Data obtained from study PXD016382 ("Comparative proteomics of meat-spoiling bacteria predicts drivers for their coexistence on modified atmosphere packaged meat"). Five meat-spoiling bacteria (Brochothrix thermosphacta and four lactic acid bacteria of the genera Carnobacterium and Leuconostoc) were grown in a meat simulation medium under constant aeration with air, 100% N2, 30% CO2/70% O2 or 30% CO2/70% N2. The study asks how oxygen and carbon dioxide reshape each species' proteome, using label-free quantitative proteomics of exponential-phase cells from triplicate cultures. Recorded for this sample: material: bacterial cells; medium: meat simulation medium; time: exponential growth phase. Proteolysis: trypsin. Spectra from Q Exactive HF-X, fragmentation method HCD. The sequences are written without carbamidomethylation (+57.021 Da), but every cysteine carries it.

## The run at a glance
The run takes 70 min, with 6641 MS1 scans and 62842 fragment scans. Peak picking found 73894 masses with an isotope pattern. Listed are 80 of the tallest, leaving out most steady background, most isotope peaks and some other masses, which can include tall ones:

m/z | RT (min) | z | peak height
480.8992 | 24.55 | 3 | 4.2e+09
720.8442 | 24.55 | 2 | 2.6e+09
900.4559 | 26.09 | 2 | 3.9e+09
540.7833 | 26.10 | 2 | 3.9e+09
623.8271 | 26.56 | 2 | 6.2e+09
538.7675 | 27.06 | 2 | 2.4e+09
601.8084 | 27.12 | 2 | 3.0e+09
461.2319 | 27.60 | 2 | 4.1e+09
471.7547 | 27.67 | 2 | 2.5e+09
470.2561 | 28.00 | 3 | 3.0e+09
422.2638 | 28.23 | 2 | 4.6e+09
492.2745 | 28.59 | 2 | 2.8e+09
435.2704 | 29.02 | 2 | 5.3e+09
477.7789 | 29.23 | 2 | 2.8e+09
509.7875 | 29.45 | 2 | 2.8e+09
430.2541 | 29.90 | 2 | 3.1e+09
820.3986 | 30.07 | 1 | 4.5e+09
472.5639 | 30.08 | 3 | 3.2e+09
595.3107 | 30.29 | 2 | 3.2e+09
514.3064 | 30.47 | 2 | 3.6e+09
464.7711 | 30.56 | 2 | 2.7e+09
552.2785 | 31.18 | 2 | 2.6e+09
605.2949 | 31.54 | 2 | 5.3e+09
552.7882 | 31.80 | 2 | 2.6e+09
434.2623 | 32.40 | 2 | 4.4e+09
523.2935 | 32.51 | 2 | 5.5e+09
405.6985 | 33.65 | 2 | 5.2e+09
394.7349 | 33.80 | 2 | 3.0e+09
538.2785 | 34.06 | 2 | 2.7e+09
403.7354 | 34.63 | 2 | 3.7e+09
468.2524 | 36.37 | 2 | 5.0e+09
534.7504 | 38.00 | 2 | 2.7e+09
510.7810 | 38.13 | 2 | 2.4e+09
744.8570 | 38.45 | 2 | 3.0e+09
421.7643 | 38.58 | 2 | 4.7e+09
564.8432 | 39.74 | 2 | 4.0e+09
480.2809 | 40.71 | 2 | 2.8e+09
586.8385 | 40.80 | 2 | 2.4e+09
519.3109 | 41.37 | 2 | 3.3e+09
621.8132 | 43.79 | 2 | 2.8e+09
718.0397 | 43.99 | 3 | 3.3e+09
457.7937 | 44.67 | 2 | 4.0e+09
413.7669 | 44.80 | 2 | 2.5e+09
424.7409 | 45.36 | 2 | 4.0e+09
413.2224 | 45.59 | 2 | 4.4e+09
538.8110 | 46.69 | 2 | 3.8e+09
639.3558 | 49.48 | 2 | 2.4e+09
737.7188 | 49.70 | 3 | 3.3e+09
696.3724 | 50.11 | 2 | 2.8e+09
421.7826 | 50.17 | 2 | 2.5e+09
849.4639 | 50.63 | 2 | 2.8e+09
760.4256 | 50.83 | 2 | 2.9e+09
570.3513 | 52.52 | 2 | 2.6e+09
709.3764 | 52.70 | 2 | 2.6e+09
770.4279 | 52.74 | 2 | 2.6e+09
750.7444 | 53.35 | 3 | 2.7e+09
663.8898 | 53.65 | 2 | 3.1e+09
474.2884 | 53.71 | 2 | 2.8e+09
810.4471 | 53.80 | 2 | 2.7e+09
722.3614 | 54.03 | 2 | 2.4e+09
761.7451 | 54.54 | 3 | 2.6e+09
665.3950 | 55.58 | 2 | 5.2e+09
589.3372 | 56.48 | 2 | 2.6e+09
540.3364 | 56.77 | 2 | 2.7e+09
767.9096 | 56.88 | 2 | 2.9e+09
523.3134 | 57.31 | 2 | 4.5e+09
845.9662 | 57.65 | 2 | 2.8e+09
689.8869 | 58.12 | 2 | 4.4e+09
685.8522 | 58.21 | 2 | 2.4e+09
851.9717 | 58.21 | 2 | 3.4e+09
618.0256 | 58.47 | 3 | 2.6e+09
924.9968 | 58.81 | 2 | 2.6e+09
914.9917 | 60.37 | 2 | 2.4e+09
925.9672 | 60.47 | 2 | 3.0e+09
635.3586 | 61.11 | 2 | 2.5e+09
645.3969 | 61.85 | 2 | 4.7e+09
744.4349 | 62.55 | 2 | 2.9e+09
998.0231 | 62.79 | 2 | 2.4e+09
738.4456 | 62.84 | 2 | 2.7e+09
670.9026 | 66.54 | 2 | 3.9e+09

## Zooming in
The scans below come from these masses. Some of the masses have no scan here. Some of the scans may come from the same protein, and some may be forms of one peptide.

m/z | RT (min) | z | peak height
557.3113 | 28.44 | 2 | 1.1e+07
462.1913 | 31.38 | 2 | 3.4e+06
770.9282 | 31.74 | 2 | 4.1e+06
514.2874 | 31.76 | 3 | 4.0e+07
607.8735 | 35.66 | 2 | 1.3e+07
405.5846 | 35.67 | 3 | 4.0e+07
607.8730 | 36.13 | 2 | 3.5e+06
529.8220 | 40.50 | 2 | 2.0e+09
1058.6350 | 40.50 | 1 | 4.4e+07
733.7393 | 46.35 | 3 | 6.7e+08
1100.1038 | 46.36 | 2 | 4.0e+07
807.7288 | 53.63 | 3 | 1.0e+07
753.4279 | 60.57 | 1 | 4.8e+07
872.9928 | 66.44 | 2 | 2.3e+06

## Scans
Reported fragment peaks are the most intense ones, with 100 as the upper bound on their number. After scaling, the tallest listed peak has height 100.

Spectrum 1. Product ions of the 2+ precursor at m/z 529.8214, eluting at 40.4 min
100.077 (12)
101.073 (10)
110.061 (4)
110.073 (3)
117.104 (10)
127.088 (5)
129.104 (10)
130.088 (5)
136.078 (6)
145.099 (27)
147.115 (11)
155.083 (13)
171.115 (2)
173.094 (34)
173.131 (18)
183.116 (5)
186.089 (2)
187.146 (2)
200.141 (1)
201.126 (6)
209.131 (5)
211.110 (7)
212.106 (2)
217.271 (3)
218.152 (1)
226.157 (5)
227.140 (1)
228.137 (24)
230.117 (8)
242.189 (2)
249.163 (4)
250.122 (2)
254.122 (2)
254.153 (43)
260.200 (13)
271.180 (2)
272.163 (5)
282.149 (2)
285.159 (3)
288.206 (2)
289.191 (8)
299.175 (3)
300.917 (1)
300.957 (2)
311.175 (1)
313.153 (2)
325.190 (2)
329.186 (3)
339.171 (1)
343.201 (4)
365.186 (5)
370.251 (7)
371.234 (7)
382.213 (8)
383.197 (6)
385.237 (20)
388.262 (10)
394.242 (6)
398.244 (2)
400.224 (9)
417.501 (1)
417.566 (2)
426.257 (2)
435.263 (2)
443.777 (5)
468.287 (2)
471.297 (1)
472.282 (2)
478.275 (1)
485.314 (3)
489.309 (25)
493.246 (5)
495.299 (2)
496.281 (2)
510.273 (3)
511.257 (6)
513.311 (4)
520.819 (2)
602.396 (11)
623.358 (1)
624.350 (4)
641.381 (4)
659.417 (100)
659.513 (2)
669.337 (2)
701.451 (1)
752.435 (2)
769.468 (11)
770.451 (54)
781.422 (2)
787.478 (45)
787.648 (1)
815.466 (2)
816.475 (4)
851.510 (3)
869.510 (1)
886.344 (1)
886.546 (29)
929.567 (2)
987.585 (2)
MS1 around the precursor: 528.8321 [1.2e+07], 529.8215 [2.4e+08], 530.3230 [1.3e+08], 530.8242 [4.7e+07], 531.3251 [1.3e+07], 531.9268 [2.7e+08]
Peptide call: ATVQGLTQLK
Estimated probability: 99%
Protein: Small ribosomal subunit protein uS5 (rpsE, A0AAW9JV27)
Fragment assignments: y6 (659.42), y7-NH3 (770.45), y7 (787.48), b3-H2O (254.15), b2 (173.09), y8 (886.55), a2 (145.10), y4 (489.31), internal-VQ (228.14), y7-H2O^2+ (385.24), internal-TV-CO (173.13), b2-H2O (155.08), y2 (260.20), y7-H2O (769.47), y5 (602.40), y1 (147.12), y1-H2O (129.10), imm. Q (101.07), y3 (388.26), b4 (400.22), internal-TQ (230.12), b4-H2O (382.21), y3-NH3 (371.23), y3-H2O (370.25), y7^2+ (394.24), internal-TV (201.13), b4-NH3 (383.20), y1-NH3 (130.09), y8^2+ (443.78), b3 (272.16), internal-TV-H2O (183.12), internal-LTQ (343.20), internal-QGL (299.18), internal-TVQ (329.19), internal-VQG (285.16), internal-TQ-H2O (212.11), y8-NH3^2+ (435.26), prec-H2O^2+ (520.82), internal-LTQ-H2O (325.19), y2-H2O (242.19), internal-QG (186.09), internal-GL (171.12), internal-VQGL (398.24), y4-NH3 (472.28), y4-H2O (471.30), internal-VQ-CO (200.14), internal-TVQ-H2O (311.18)

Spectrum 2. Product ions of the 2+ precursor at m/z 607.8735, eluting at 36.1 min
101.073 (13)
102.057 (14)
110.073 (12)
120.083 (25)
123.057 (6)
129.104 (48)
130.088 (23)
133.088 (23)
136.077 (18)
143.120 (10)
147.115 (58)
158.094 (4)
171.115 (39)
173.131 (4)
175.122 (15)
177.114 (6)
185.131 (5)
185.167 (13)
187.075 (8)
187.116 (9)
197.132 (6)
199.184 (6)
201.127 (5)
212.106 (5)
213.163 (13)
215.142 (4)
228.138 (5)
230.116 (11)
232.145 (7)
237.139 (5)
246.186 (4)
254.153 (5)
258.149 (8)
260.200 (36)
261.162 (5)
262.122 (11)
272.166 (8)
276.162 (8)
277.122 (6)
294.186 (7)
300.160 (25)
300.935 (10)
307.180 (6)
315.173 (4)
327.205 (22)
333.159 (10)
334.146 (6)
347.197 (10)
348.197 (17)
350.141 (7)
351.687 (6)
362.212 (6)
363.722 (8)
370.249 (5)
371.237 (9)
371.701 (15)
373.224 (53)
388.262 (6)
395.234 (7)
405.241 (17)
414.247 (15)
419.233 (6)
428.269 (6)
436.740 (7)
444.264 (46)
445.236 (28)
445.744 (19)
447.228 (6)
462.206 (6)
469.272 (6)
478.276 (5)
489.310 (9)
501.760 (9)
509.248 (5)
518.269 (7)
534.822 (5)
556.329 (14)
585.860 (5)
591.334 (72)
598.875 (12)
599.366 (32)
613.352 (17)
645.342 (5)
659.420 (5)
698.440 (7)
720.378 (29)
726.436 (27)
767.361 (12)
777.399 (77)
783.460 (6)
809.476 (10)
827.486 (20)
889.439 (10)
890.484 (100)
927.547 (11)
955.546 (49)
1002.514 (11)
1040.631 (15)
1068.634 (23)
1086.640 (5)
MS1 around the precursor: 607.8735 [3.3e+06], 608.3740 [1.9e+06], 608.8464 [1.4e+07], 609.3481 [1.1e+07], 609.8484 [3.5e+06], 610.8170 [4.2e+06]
Against scan 1, this peptide measures about 156.10 Da heavier. The peaks in common include that scan's y1, y2, y3, y4 and y6. Moved by the same mass: scan 1's b3 to 428.27 (b4 here), b4 to 556.33 (b5 here).
Peptide call: RATVQGLTQLK
Estimated probability: 99%
Protein: Small ribosomal subunit protein uS5 (rpsE, A0AAW9JV27)
Fragment assignments: y1 (147.12), b9 (955.55), y1-H2O (129.10), y2 (260.20), prec-NH3^2+ (599.37), b7 (726.44), b10 (1068.63), y1-NH3 (130.09), b8 (827.49), b8-H2O^2+ (405.24), b6 (613.35), b8^2+ (414.25), y10-H2O (1040.63), b5 (556.33), imm. Q (101.07), a9 (927.55), b8-H2O (809.48), y4 (489.31), y3-NH3 (371.24), b7^2+ (363.72), internal-ATV (272.17), a7 (698.44), b9-H2O^2+ (469.27), b6^2+ (307.18), b4 (428.27), y3 (388.26), b10^2+ (534.82), b9^2+ (478.28), y6 (659.42), internal-ATV-H2O (254.15), y3-H2O (370.25)

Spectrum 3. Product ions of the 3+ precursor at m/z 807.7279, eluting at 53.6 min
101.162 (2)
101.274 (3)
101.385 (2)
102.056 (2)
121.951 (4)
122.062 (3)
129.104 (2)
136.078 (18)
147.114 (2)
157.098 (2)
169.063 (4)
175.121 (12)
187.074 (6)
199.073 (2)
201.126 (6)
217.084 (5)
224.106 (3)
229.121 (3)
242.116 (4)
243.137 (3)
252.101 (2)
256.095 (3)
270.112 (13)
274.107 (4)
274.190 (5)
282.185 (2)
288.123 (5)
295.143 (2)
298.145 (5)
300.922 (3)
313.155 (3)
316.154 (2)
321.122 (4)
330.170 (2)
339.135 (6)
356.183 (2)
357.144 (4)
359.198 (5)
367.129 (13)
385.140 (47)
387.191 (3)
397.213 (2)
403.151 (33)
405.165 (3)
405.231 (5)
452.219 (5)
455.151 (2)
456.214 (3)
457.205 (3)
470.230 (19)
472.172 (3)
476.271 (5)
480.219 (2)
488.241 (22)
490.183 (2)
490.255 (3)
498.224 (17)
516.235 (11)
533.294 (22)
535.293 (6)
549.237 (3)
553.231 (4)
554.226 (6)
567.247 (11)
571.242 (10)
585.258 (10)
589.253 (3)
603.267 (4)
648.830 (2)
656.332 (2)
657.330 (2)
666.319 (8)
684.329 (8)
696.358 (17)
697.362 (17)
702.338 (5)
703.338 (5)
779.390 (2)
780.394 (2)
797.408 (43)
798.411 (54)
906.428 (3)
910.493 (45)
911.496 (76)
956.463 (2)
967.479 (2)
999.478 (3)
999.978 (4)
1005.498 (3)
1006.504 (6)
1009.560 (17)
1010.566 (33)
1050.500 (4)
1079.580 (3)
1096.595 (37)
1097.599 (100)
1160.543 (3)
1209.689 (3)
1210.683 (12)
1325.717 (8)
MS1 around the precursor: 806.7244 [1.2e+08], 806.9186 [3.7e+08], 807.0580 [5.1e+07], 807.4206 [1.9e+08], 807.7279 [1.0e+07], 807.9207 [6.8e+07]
Peptide call: unidentified

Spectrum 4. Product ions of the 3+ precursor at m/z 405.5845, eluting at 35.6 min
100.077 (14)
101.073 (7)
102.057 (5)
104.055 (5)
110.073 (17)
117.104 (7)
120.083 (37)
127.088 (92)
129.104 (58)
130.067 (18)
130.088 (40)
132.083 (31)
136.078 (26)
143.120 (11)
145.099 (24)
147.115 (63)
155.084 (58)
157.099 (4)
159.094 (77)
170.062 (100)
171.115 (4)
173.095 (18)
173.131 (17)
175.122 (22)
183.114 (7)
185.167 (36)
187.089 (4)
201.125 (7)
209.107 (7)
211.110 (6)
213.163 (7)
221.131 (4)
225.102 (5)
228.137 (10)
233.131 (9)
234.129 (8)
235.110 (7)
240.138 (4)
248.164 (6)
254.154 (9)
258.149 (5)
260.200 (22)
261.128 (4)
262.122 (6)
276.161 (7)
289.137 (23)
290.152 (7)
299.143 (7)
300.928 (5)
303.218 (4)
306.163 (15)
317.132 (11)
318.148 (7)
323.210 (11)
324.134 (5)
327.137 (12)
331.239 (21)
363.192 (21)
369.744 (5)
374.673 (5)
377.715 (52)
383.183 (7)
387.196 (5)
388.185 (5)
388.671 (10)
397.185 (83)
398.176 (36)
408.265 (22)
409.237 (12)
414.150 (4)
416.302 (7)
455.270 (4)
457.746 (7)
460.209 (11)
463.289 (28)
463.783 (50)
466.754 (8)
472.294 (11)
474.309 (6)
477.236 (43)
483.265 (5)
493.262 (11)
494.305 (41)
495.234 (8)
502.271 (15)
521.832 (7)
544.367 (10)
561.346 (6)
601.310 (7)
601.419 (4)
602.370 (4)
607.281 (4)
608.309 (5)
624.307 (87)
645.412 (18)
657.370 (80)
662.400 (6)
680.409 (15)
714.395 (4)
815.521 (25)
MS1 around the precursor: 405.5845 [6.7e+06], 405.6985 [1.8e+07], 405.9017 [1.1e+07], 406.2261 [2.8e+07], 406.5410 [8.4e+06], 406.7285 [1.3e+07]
Against scan 1, the neutral mass is about 156.10 Da heavier. The peaks in common include scan 1's b2. Shifted by that mass: that scan's y1 to 303.22 (y2 here), y2 to 416.30 (y3 here), y3 to 544.37 (y4 here), y4 to 645.41 (y5 here), y6 to 815.52 (y7 here).
Peptide call: ATVQGLTQLKR
Estimated probability: 99%
Protein: Small ribosomal subunit protein uS5 (rpsE, A0AAW9JV27)
Fragment assignments: b2-H2O (155.08), y8-NH3^2+ (463.78), y8-H2O^2+ (463.29), y7 (815.52), a2 (145.10), y1 (175.12), y7^2+ (408.27), y5 (645.41), b2 (173.10), y8^2+ (472.29), y5^2+ (323.21), y4 (544.37), b3-H2O (254.15), imm. Q (101.07), y9^2+ (521.83), y3 (416.30), y2 (303.22)
Apparently also in the isolation window: GPYYAIK (2+, m/z 406.23): y1 (147.12), y2 (260.20), b3 (318.15), y3 (331.24), y4 (494.31), y5 (657.37)

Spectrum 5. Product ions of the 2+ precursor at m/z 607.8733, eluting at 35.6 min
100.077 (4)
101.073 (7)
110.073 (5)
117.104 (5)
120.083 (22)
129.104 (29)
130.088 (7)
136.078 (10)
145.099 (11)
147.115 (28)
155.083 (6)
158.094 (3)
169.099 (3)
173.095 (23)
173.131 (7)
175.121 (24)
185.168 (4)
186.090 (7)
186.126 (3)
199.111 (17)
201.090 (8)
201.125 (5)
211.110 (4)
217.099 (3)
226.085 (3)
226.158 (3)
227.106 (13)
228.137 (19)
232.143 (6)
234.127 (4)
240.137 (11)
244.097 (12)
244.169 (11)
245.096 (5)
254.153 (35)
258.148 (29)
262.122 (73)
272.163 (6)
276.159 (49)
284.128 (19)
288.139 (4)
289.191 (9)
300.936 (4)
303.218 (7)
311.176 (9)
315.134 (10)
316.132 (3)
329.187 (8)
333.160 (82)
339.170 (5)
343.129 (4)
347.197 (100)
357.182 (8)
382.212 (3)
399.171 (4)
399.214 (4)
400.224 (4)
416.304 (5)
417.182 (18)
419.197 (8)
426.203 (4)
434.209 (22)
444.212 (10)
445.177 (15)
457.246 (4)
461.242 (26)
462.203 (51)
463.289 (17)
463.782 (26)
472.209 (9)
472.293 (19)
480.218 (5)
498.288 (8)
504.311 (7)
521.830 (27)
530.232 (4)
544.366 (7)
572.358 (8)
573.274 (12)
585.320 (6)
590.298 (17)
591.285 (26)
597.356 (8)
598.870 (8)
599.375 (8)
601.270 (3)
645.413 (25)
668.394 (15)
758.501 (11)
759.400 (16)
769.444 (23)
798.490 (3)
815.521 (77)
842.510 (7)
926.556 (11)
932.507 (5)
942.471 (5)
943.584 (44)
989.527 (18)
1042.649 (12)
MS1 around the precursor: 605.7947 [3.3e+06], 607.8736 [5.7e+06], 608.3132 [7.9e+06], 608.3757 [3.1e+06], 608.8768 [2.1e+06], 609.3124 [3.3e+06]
Same neutral mass as scan 4, at another charge and at about the same time. Recurring here: that scan's y1, y2, y3, y4, y5, y7, y8^2+ and y9^2+.
Peptide call: ATVQGLTQLKR
Estimated probability: 99%
Protein: Small ribosomal subunit protein uS5 (rpsE, A0AAW9JV27)
Fragment assignments: y7 (815.52), y8 (943.58), b3-H2O (254.15), y9^2+ (521.83), y8-NH3^2+ (463.78), y5 (645.41), y1 (175.12), b2 (173.10), y8^2+ (472.29), y8-H2O^2+ (463.29), y9 (1042.65), a2 (145.10), y6 (758.50), y8-NH3 (926.56), a3 (244.17), internal-TVQ-H2O (311.18), prec-H2O^2+ isotope (599.38), y10^2+ (572.36), internal-TVQ (329.19), prec-H2O^2+ (598.87), y2 (303.22), imm. Q (101.07), y4 (544.37), b2-H2O (155.08), b3 (272.16), y3 (416.30), b4 (400.22), b5 (457.25), y1-NH3 (158.09), b4-H2O (382.21), y7-NH3 (798.49)

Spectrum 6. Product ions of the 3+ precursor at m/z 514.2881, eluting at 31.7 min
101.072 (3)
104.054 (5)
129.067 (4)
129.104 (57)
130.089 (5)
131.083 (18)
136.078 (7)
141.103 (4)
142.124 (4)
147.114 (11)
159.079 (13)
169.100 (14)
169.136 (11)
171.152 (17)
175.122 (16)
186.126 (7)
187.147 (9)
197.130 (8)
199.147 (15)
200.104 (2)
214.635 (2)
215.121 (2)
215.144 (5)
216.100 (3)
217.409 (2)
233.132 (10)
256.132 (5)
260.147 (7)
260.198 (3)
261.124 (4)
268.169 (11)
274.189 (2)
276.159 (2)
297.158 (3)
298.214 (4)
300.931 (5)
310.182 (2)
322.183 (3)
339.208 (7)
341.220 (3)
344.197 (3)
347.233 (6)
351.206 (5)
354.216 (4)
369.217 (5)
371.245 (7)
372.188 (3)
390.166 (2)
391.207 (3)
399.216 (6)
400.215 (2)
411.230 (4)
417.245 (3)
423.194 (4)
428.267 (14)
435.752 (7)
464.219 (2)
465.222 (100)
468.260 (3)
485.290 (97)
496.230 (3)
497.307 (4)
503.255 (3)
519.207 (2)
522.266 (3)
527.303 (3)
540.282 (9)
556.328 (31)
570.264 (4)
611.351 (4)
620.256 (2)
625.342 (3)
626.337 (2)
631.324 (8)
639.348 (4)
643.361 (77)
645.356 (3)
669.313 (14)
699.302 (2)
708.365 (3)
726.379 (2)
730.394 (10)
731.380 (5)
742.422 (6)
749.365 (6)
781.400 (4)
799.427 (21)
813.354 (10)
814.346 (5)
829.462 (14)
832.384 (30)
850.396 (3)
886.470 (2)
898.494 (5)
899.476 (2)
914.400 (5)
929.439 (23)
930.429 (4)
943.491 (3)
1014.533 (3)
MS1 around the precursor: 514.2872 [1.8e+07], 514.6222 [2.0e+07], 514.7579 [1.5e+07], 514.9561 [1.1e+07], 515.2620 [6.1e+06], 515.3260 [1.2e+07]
Peptide call: MKPAVAGSGVSAGGPVR
Estimated probability: 98%
Protein: Small ribosomal subunit protein uS5 (rpsE, A0AAW9JV27)
Fragment assignments: y5 (485.29), y7 (643.36), y6 (556.33), b9 (799.43), y1 (175.12), y4 (428.27), internal-PAV (268.17), b2 (260.15), y3 (371.25), y3^2+ (186.13), internal-PAVA (339.21), y8 (742.42), b10 (898.49), imm. M (104.05), y4-NH3 (411.23), y3-NH3 (354.22), b9-H2O (781.40), y11 (943.49), y12 (1014.53), b9-H2O^2+ (391.21), y7-H2O (625.34), b5 (527.30), y7^2+ (322.18), internal-AGS (216.10), y5-NH3 (468.26), y7-NH3 (626.34), b9^2+ (400.22), y2 (274.19), y10 (886.47), y4^2+ (214.64)

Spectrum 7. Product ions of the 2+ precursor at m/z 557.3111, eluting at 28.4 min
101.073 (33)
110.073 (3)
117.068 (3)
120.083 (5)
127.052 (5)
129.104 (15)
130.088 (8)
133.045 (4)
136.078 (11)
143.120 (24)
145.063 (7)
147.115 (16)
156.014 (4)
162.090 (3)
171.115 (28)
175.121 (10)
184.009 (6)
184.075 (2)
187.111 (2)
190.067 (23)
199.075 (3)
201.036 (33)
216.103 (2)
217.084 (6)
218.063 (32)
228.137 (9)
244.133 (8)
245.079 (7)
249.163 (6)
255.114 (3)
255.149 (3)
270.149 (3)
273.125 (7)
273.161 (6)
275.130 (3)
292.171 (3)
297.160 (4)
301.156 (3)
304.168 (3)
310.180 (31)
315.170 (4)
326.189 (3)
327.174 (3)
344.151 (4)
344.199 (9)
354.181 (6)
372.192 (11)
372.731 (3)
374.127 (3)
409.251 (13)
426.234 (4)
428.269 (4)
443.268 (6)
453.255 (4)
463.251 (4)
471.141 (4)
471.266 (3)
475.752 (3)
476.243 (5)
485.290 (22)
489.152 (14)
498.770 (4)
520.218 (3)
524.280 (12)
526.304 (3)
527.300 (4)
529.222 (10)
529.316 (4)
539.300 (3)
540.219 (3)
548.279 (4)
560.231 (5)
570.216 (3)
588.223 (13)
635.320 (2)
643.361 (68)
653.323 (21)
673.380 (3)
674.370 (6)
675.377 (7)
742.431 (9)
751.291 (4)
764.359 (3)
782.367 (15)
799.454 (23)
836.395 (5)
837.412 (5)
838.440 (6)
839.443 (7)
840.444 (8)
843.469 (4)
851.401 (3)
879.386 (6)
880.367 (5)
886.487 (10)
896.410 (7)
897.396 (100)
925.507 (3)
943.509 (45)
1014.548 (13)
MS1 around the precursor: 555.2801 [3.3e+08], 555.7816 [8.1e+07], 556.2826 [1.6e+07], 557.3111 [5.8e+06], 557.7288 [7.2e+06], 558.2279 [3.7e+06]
Relative to scan 6, this peptide measures about 427.23 Da lighter. The peaks in common include that scan's y1, y4, y5, y7, y8, y10, y11 and y12. Moved by the same mass: that scan's b9 to 372.19 (b5 here), b10 to 471.27 (b6 here).
Peptide call: VAGSGVSAGGPVR
Estimated probability: 99%
Protein: Small ribosomal subunit protein uS5 (rpsE, A0AAW9JV27)
Fragment assignments: y7 (643.36), y11 (943.51), b2 (171.12), a2 (143.12), y9 (799.45), y5 (485.29), y12 (1014.55), b5 (372.19), y10 (886.49), y1 (175.12), y8 (742.43), a5 (344.20), b3 (228.14), internal-SGV (244.13), internal-AGSG (273.13), b5-H2O (354.18), a6 (443.27), b6-H2O (453.26), b4 (315.17), y12-H2O^2+ (498.77), y11-H2O^2+ (463.25), b4-H2O (297.16), y4 (428.27), y6-NH3 (539.30), internal-GSGV (301.16), b6 (471.27), internal-AGS (216.10)

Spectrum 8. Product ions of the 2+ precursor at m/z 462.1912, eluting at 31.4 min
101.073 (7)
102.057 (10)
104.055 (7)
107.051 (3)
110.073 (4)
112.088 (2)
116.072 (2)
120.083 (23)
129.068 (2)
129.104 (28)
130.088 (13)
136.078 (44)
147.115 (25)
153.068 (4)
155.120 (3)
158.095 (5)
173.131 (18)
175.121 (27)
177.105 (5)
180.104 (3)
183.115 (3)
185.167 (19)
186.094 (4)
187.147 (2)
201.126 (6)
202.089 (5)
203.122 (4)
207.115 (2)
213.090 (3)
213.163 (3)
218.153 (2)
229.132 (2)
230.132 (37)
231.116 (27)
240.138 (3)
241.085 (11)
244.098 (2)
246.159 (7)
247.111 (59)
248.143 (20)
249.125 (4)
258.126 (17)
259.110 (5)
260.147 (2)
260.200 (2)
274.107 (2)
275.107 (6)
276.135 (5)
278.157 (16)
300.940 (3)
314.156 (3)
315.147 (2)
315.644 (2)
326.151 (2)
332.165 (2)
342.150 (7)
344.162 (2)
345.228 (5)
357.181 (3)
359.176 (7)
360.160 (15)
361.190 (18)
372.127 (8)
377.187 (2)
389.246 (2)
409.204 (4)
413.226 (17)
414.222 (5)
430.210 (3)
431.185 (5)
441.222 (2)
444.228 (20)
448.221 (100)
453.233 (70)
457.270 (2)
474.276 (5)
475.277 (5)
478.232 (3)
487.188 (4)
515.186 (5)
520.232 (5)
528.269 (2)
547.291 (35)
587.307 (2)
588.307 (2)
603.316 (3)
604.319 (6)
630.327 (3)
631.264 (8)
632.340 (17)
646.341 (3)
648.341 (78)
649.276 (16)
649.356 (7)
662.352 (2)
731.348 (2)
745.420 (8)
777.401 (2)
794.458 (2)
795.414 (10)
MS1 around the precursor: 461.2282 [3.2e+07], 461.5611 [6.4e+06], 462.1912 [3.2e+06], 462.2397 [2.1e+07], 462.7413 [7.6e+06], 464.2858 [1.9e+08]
Peptide call: none found

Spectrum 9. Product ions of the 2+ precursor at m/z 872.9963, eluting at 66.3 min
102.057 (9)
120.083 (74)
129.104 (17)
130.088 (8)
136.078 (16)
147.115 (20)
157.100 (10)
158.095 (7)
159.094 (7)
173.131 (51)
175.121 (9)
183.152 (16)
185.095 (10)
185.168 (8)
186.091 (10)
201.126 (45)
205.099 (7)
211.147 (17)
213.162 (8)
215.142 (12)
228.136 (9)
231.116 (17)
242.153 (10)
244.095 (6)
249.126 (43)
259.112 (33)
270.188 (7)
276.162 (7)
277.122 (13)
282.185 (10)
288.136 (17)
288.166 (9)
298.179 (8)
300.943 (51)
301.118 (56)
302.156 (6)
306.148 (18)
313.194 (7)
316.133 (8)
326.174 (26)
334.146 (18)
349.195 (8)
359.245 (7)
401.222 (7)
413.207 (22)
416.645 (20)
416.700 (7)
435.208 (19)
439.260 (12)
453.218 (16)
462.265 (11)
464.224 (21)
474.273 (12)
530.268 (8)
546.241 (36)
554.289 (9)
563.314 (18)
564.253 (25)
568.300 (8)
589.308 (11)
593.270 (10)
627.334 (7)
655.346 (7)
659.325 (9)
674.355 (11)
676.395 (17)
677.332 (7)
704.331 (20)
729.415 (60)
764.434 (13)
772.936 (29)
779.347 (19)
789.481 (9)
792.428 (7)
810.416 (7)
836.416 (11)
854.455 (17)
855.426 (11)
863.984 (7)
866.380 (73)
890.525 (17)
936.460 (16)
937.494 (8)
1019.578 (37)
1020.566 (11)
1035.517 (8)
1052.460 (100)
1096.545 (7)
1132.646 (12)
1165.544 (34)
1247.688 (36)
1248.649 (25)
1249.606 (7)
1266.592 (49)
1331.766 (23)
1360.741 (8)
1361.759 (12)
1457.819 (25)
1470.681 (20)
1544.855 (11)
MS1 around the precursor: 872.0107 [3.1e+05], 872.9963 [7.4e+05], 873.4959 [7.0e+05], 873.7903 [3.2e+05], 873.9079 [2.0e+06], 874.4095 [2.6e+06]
Peptide call: TVSPLDIETIITSVEK
Estimated probability: 75%
Close rivals: anything else (prob. 25%)
Fragment assignments: y13^2+ (729.42), a2 (173.13), b2 (201.13), y9 (1019.58), y11 (1247.69), y14^2+ (772.94), internal-PLD (326.17), y13 (1457.82), internal-SPLD (413.21), y1 (147.12), y5 (563.31), y6 (676.40), y8 (890.53), y1-H2O (129.10), y14-NH3^2+ (764.43), internal-PLDI (439.26), y10 (1132.65), y14 (1544.86), y4 (462.27), imm. E (102.06), y7 (789.48), internal-SPL (298.18), internal-PLDIE (568.30), y1-NH3 (130.09), prec-H2O^2+ (863.98), y2 (276.16)

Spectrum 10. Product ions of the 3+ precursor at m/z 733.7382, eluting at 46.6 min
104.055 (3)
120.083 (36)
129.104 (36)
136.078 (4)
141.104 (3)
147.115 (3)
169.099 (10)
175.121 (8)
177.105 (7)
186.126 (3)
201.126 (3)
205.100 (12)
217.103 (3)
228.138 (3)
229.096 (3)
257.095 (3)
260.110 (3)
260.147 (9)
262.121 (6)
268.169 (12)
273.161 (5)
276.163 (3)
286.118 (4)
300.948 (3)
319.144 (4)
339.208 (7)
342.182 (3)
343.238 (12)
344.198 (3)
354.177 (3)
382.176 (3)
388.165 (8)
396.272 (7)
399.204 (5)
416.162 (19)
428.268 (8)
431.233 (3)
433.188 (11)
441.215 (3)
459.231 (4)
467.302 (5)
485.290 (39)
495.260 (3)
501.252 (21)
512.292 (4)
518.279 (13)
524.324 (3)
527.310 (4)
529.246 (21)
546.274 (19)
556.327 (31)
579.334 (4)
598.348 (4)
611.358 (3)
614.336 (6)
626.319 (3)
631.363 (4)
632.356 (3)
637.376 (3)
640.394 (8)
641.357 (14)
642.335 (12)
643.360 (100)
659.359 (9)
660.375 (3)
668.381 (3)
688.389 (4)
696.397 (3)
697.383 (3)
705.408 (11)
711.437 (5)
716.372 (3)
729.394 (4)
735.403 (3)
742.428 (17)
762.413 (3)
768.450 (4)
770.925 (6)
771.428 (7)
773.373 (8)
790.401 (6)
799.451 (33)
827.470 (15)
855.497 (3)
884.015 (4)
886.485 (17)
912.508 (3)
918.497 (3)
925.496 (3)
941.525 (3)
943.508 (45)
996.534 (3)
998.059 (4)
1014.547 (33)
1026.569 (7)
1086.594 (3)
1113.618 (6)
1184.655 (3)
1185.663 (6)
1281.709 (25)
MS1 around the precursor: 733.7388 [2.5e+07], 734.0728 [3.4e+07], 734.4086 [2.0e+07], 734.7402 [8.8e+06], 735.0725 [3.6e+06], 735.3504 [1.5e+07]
Relative to scan 6, the neutral mass is about 658.35 Da heavier. Shared peaks include that scan's y4, y5, y6, y7, y8, y10, y11 and y12. Shifted by that mass, divided by the ion's charge: scan 6's b2 to 918.50 (b9 here), b5 to 1185.66 (b12 here), b9^2+ to 729.39 (b16^2+ here).
Peptide call: FGGGNILMKPAVAGSGVSAGGPVR
Estimated probability: 99%
Protein: Small ribosomal subunit protein uS5 (rpsE, A0AAW9JV27)
Fragment assignments: y7 (643.36), y11 (943.51), y5 (485.29), imm. F (120.08), y9 (799.45), y12 (1014.55), y6 (556.33), y15 (1281.71), b6-NH3 (529.25), b5-NH3 (416.16), b6 (546.27), y10 (886.49), y8 (742.43), y18^2+ (827.47), y15^2+ (641.36), a6 (518.28), b7-NH3 (642.34), b2 (205.10), internal-PAV (268.17), y16^2+ (705.41), b5 (433.19), internal-PA (169.10), internal-MK (260.15), b7 (659.36), y4 (428.27), y1 (175.12), b8-NH3 (773.37), a2 (177.11), y23^2+ (1026.57), y17^2+ isotope (771.43), internal-PAVA (339.21), b8 (790.40), y17^2+ (770.93), y13 (1113.62), b3 (262.12), b12 (1185.66), a7 (631.36), y19^2+ (884.02), y22^2+ (998.06), internal-GGGN (286.12), b4 (319.14), b16^2+ (729.39), b9 (918.50), internal-GGN (229.10), y14 (1184.66), b11 (1086.59), y11-H2O (925.50), internal-NI (228.14), y3^2+ (186.13), internal-PA-CO (141.10), y17-NH3^2+ (762.41), internal-GGNI (342.18), y16-H2O^2+ (696.40), y15-H2O^2+ (632.36), y12-H2O (996.53), imm. M (104.06)

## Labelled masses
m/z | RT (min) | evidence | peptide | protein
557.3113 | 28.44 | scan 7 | VAGSGVSAGGPVR | rpsE
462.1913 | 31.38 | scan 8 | no label | -
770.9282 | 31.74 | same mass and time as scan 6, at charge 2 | MKPAVAGSGVSAGGPVR | rpsE
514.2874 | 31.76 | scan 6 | MKPAVAGSGVSAGGPVR | rpsE
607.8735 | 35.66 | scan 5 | ATVQGLTQLKR | rpsE
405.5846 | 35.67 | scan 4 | ATVQGLTQLKR | rpsE
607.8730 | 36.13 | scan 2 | RATVQGLTQLK | rpsE
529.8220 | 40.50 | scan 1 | ATVQGLTQLK | rpsE
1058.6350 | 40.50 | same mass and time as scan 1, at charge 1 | ATVQGLTQLK | rpsE
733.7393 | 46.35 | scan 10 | FGGGNILMKPAVAGSGVSAGGPVR | rpsE
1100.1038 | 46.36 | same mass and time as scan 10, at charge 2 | FGGGNILMKPAVAGSGVSAGGPVR | rpsE
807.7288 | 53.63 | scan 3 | no label | -
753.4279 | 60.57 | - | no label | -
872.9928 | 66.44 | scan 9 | TVSPLDIETIITSVEK (uncertain) | -

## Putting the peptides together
- Scans 1, 2, 4, 5, 6, 7 and 10: 6 peptides of Small ribosomal subunit protein uS5 (rpsE, A0AAW9JV27). These scans cover residues 89-112 and 138-149 of its 166 residues.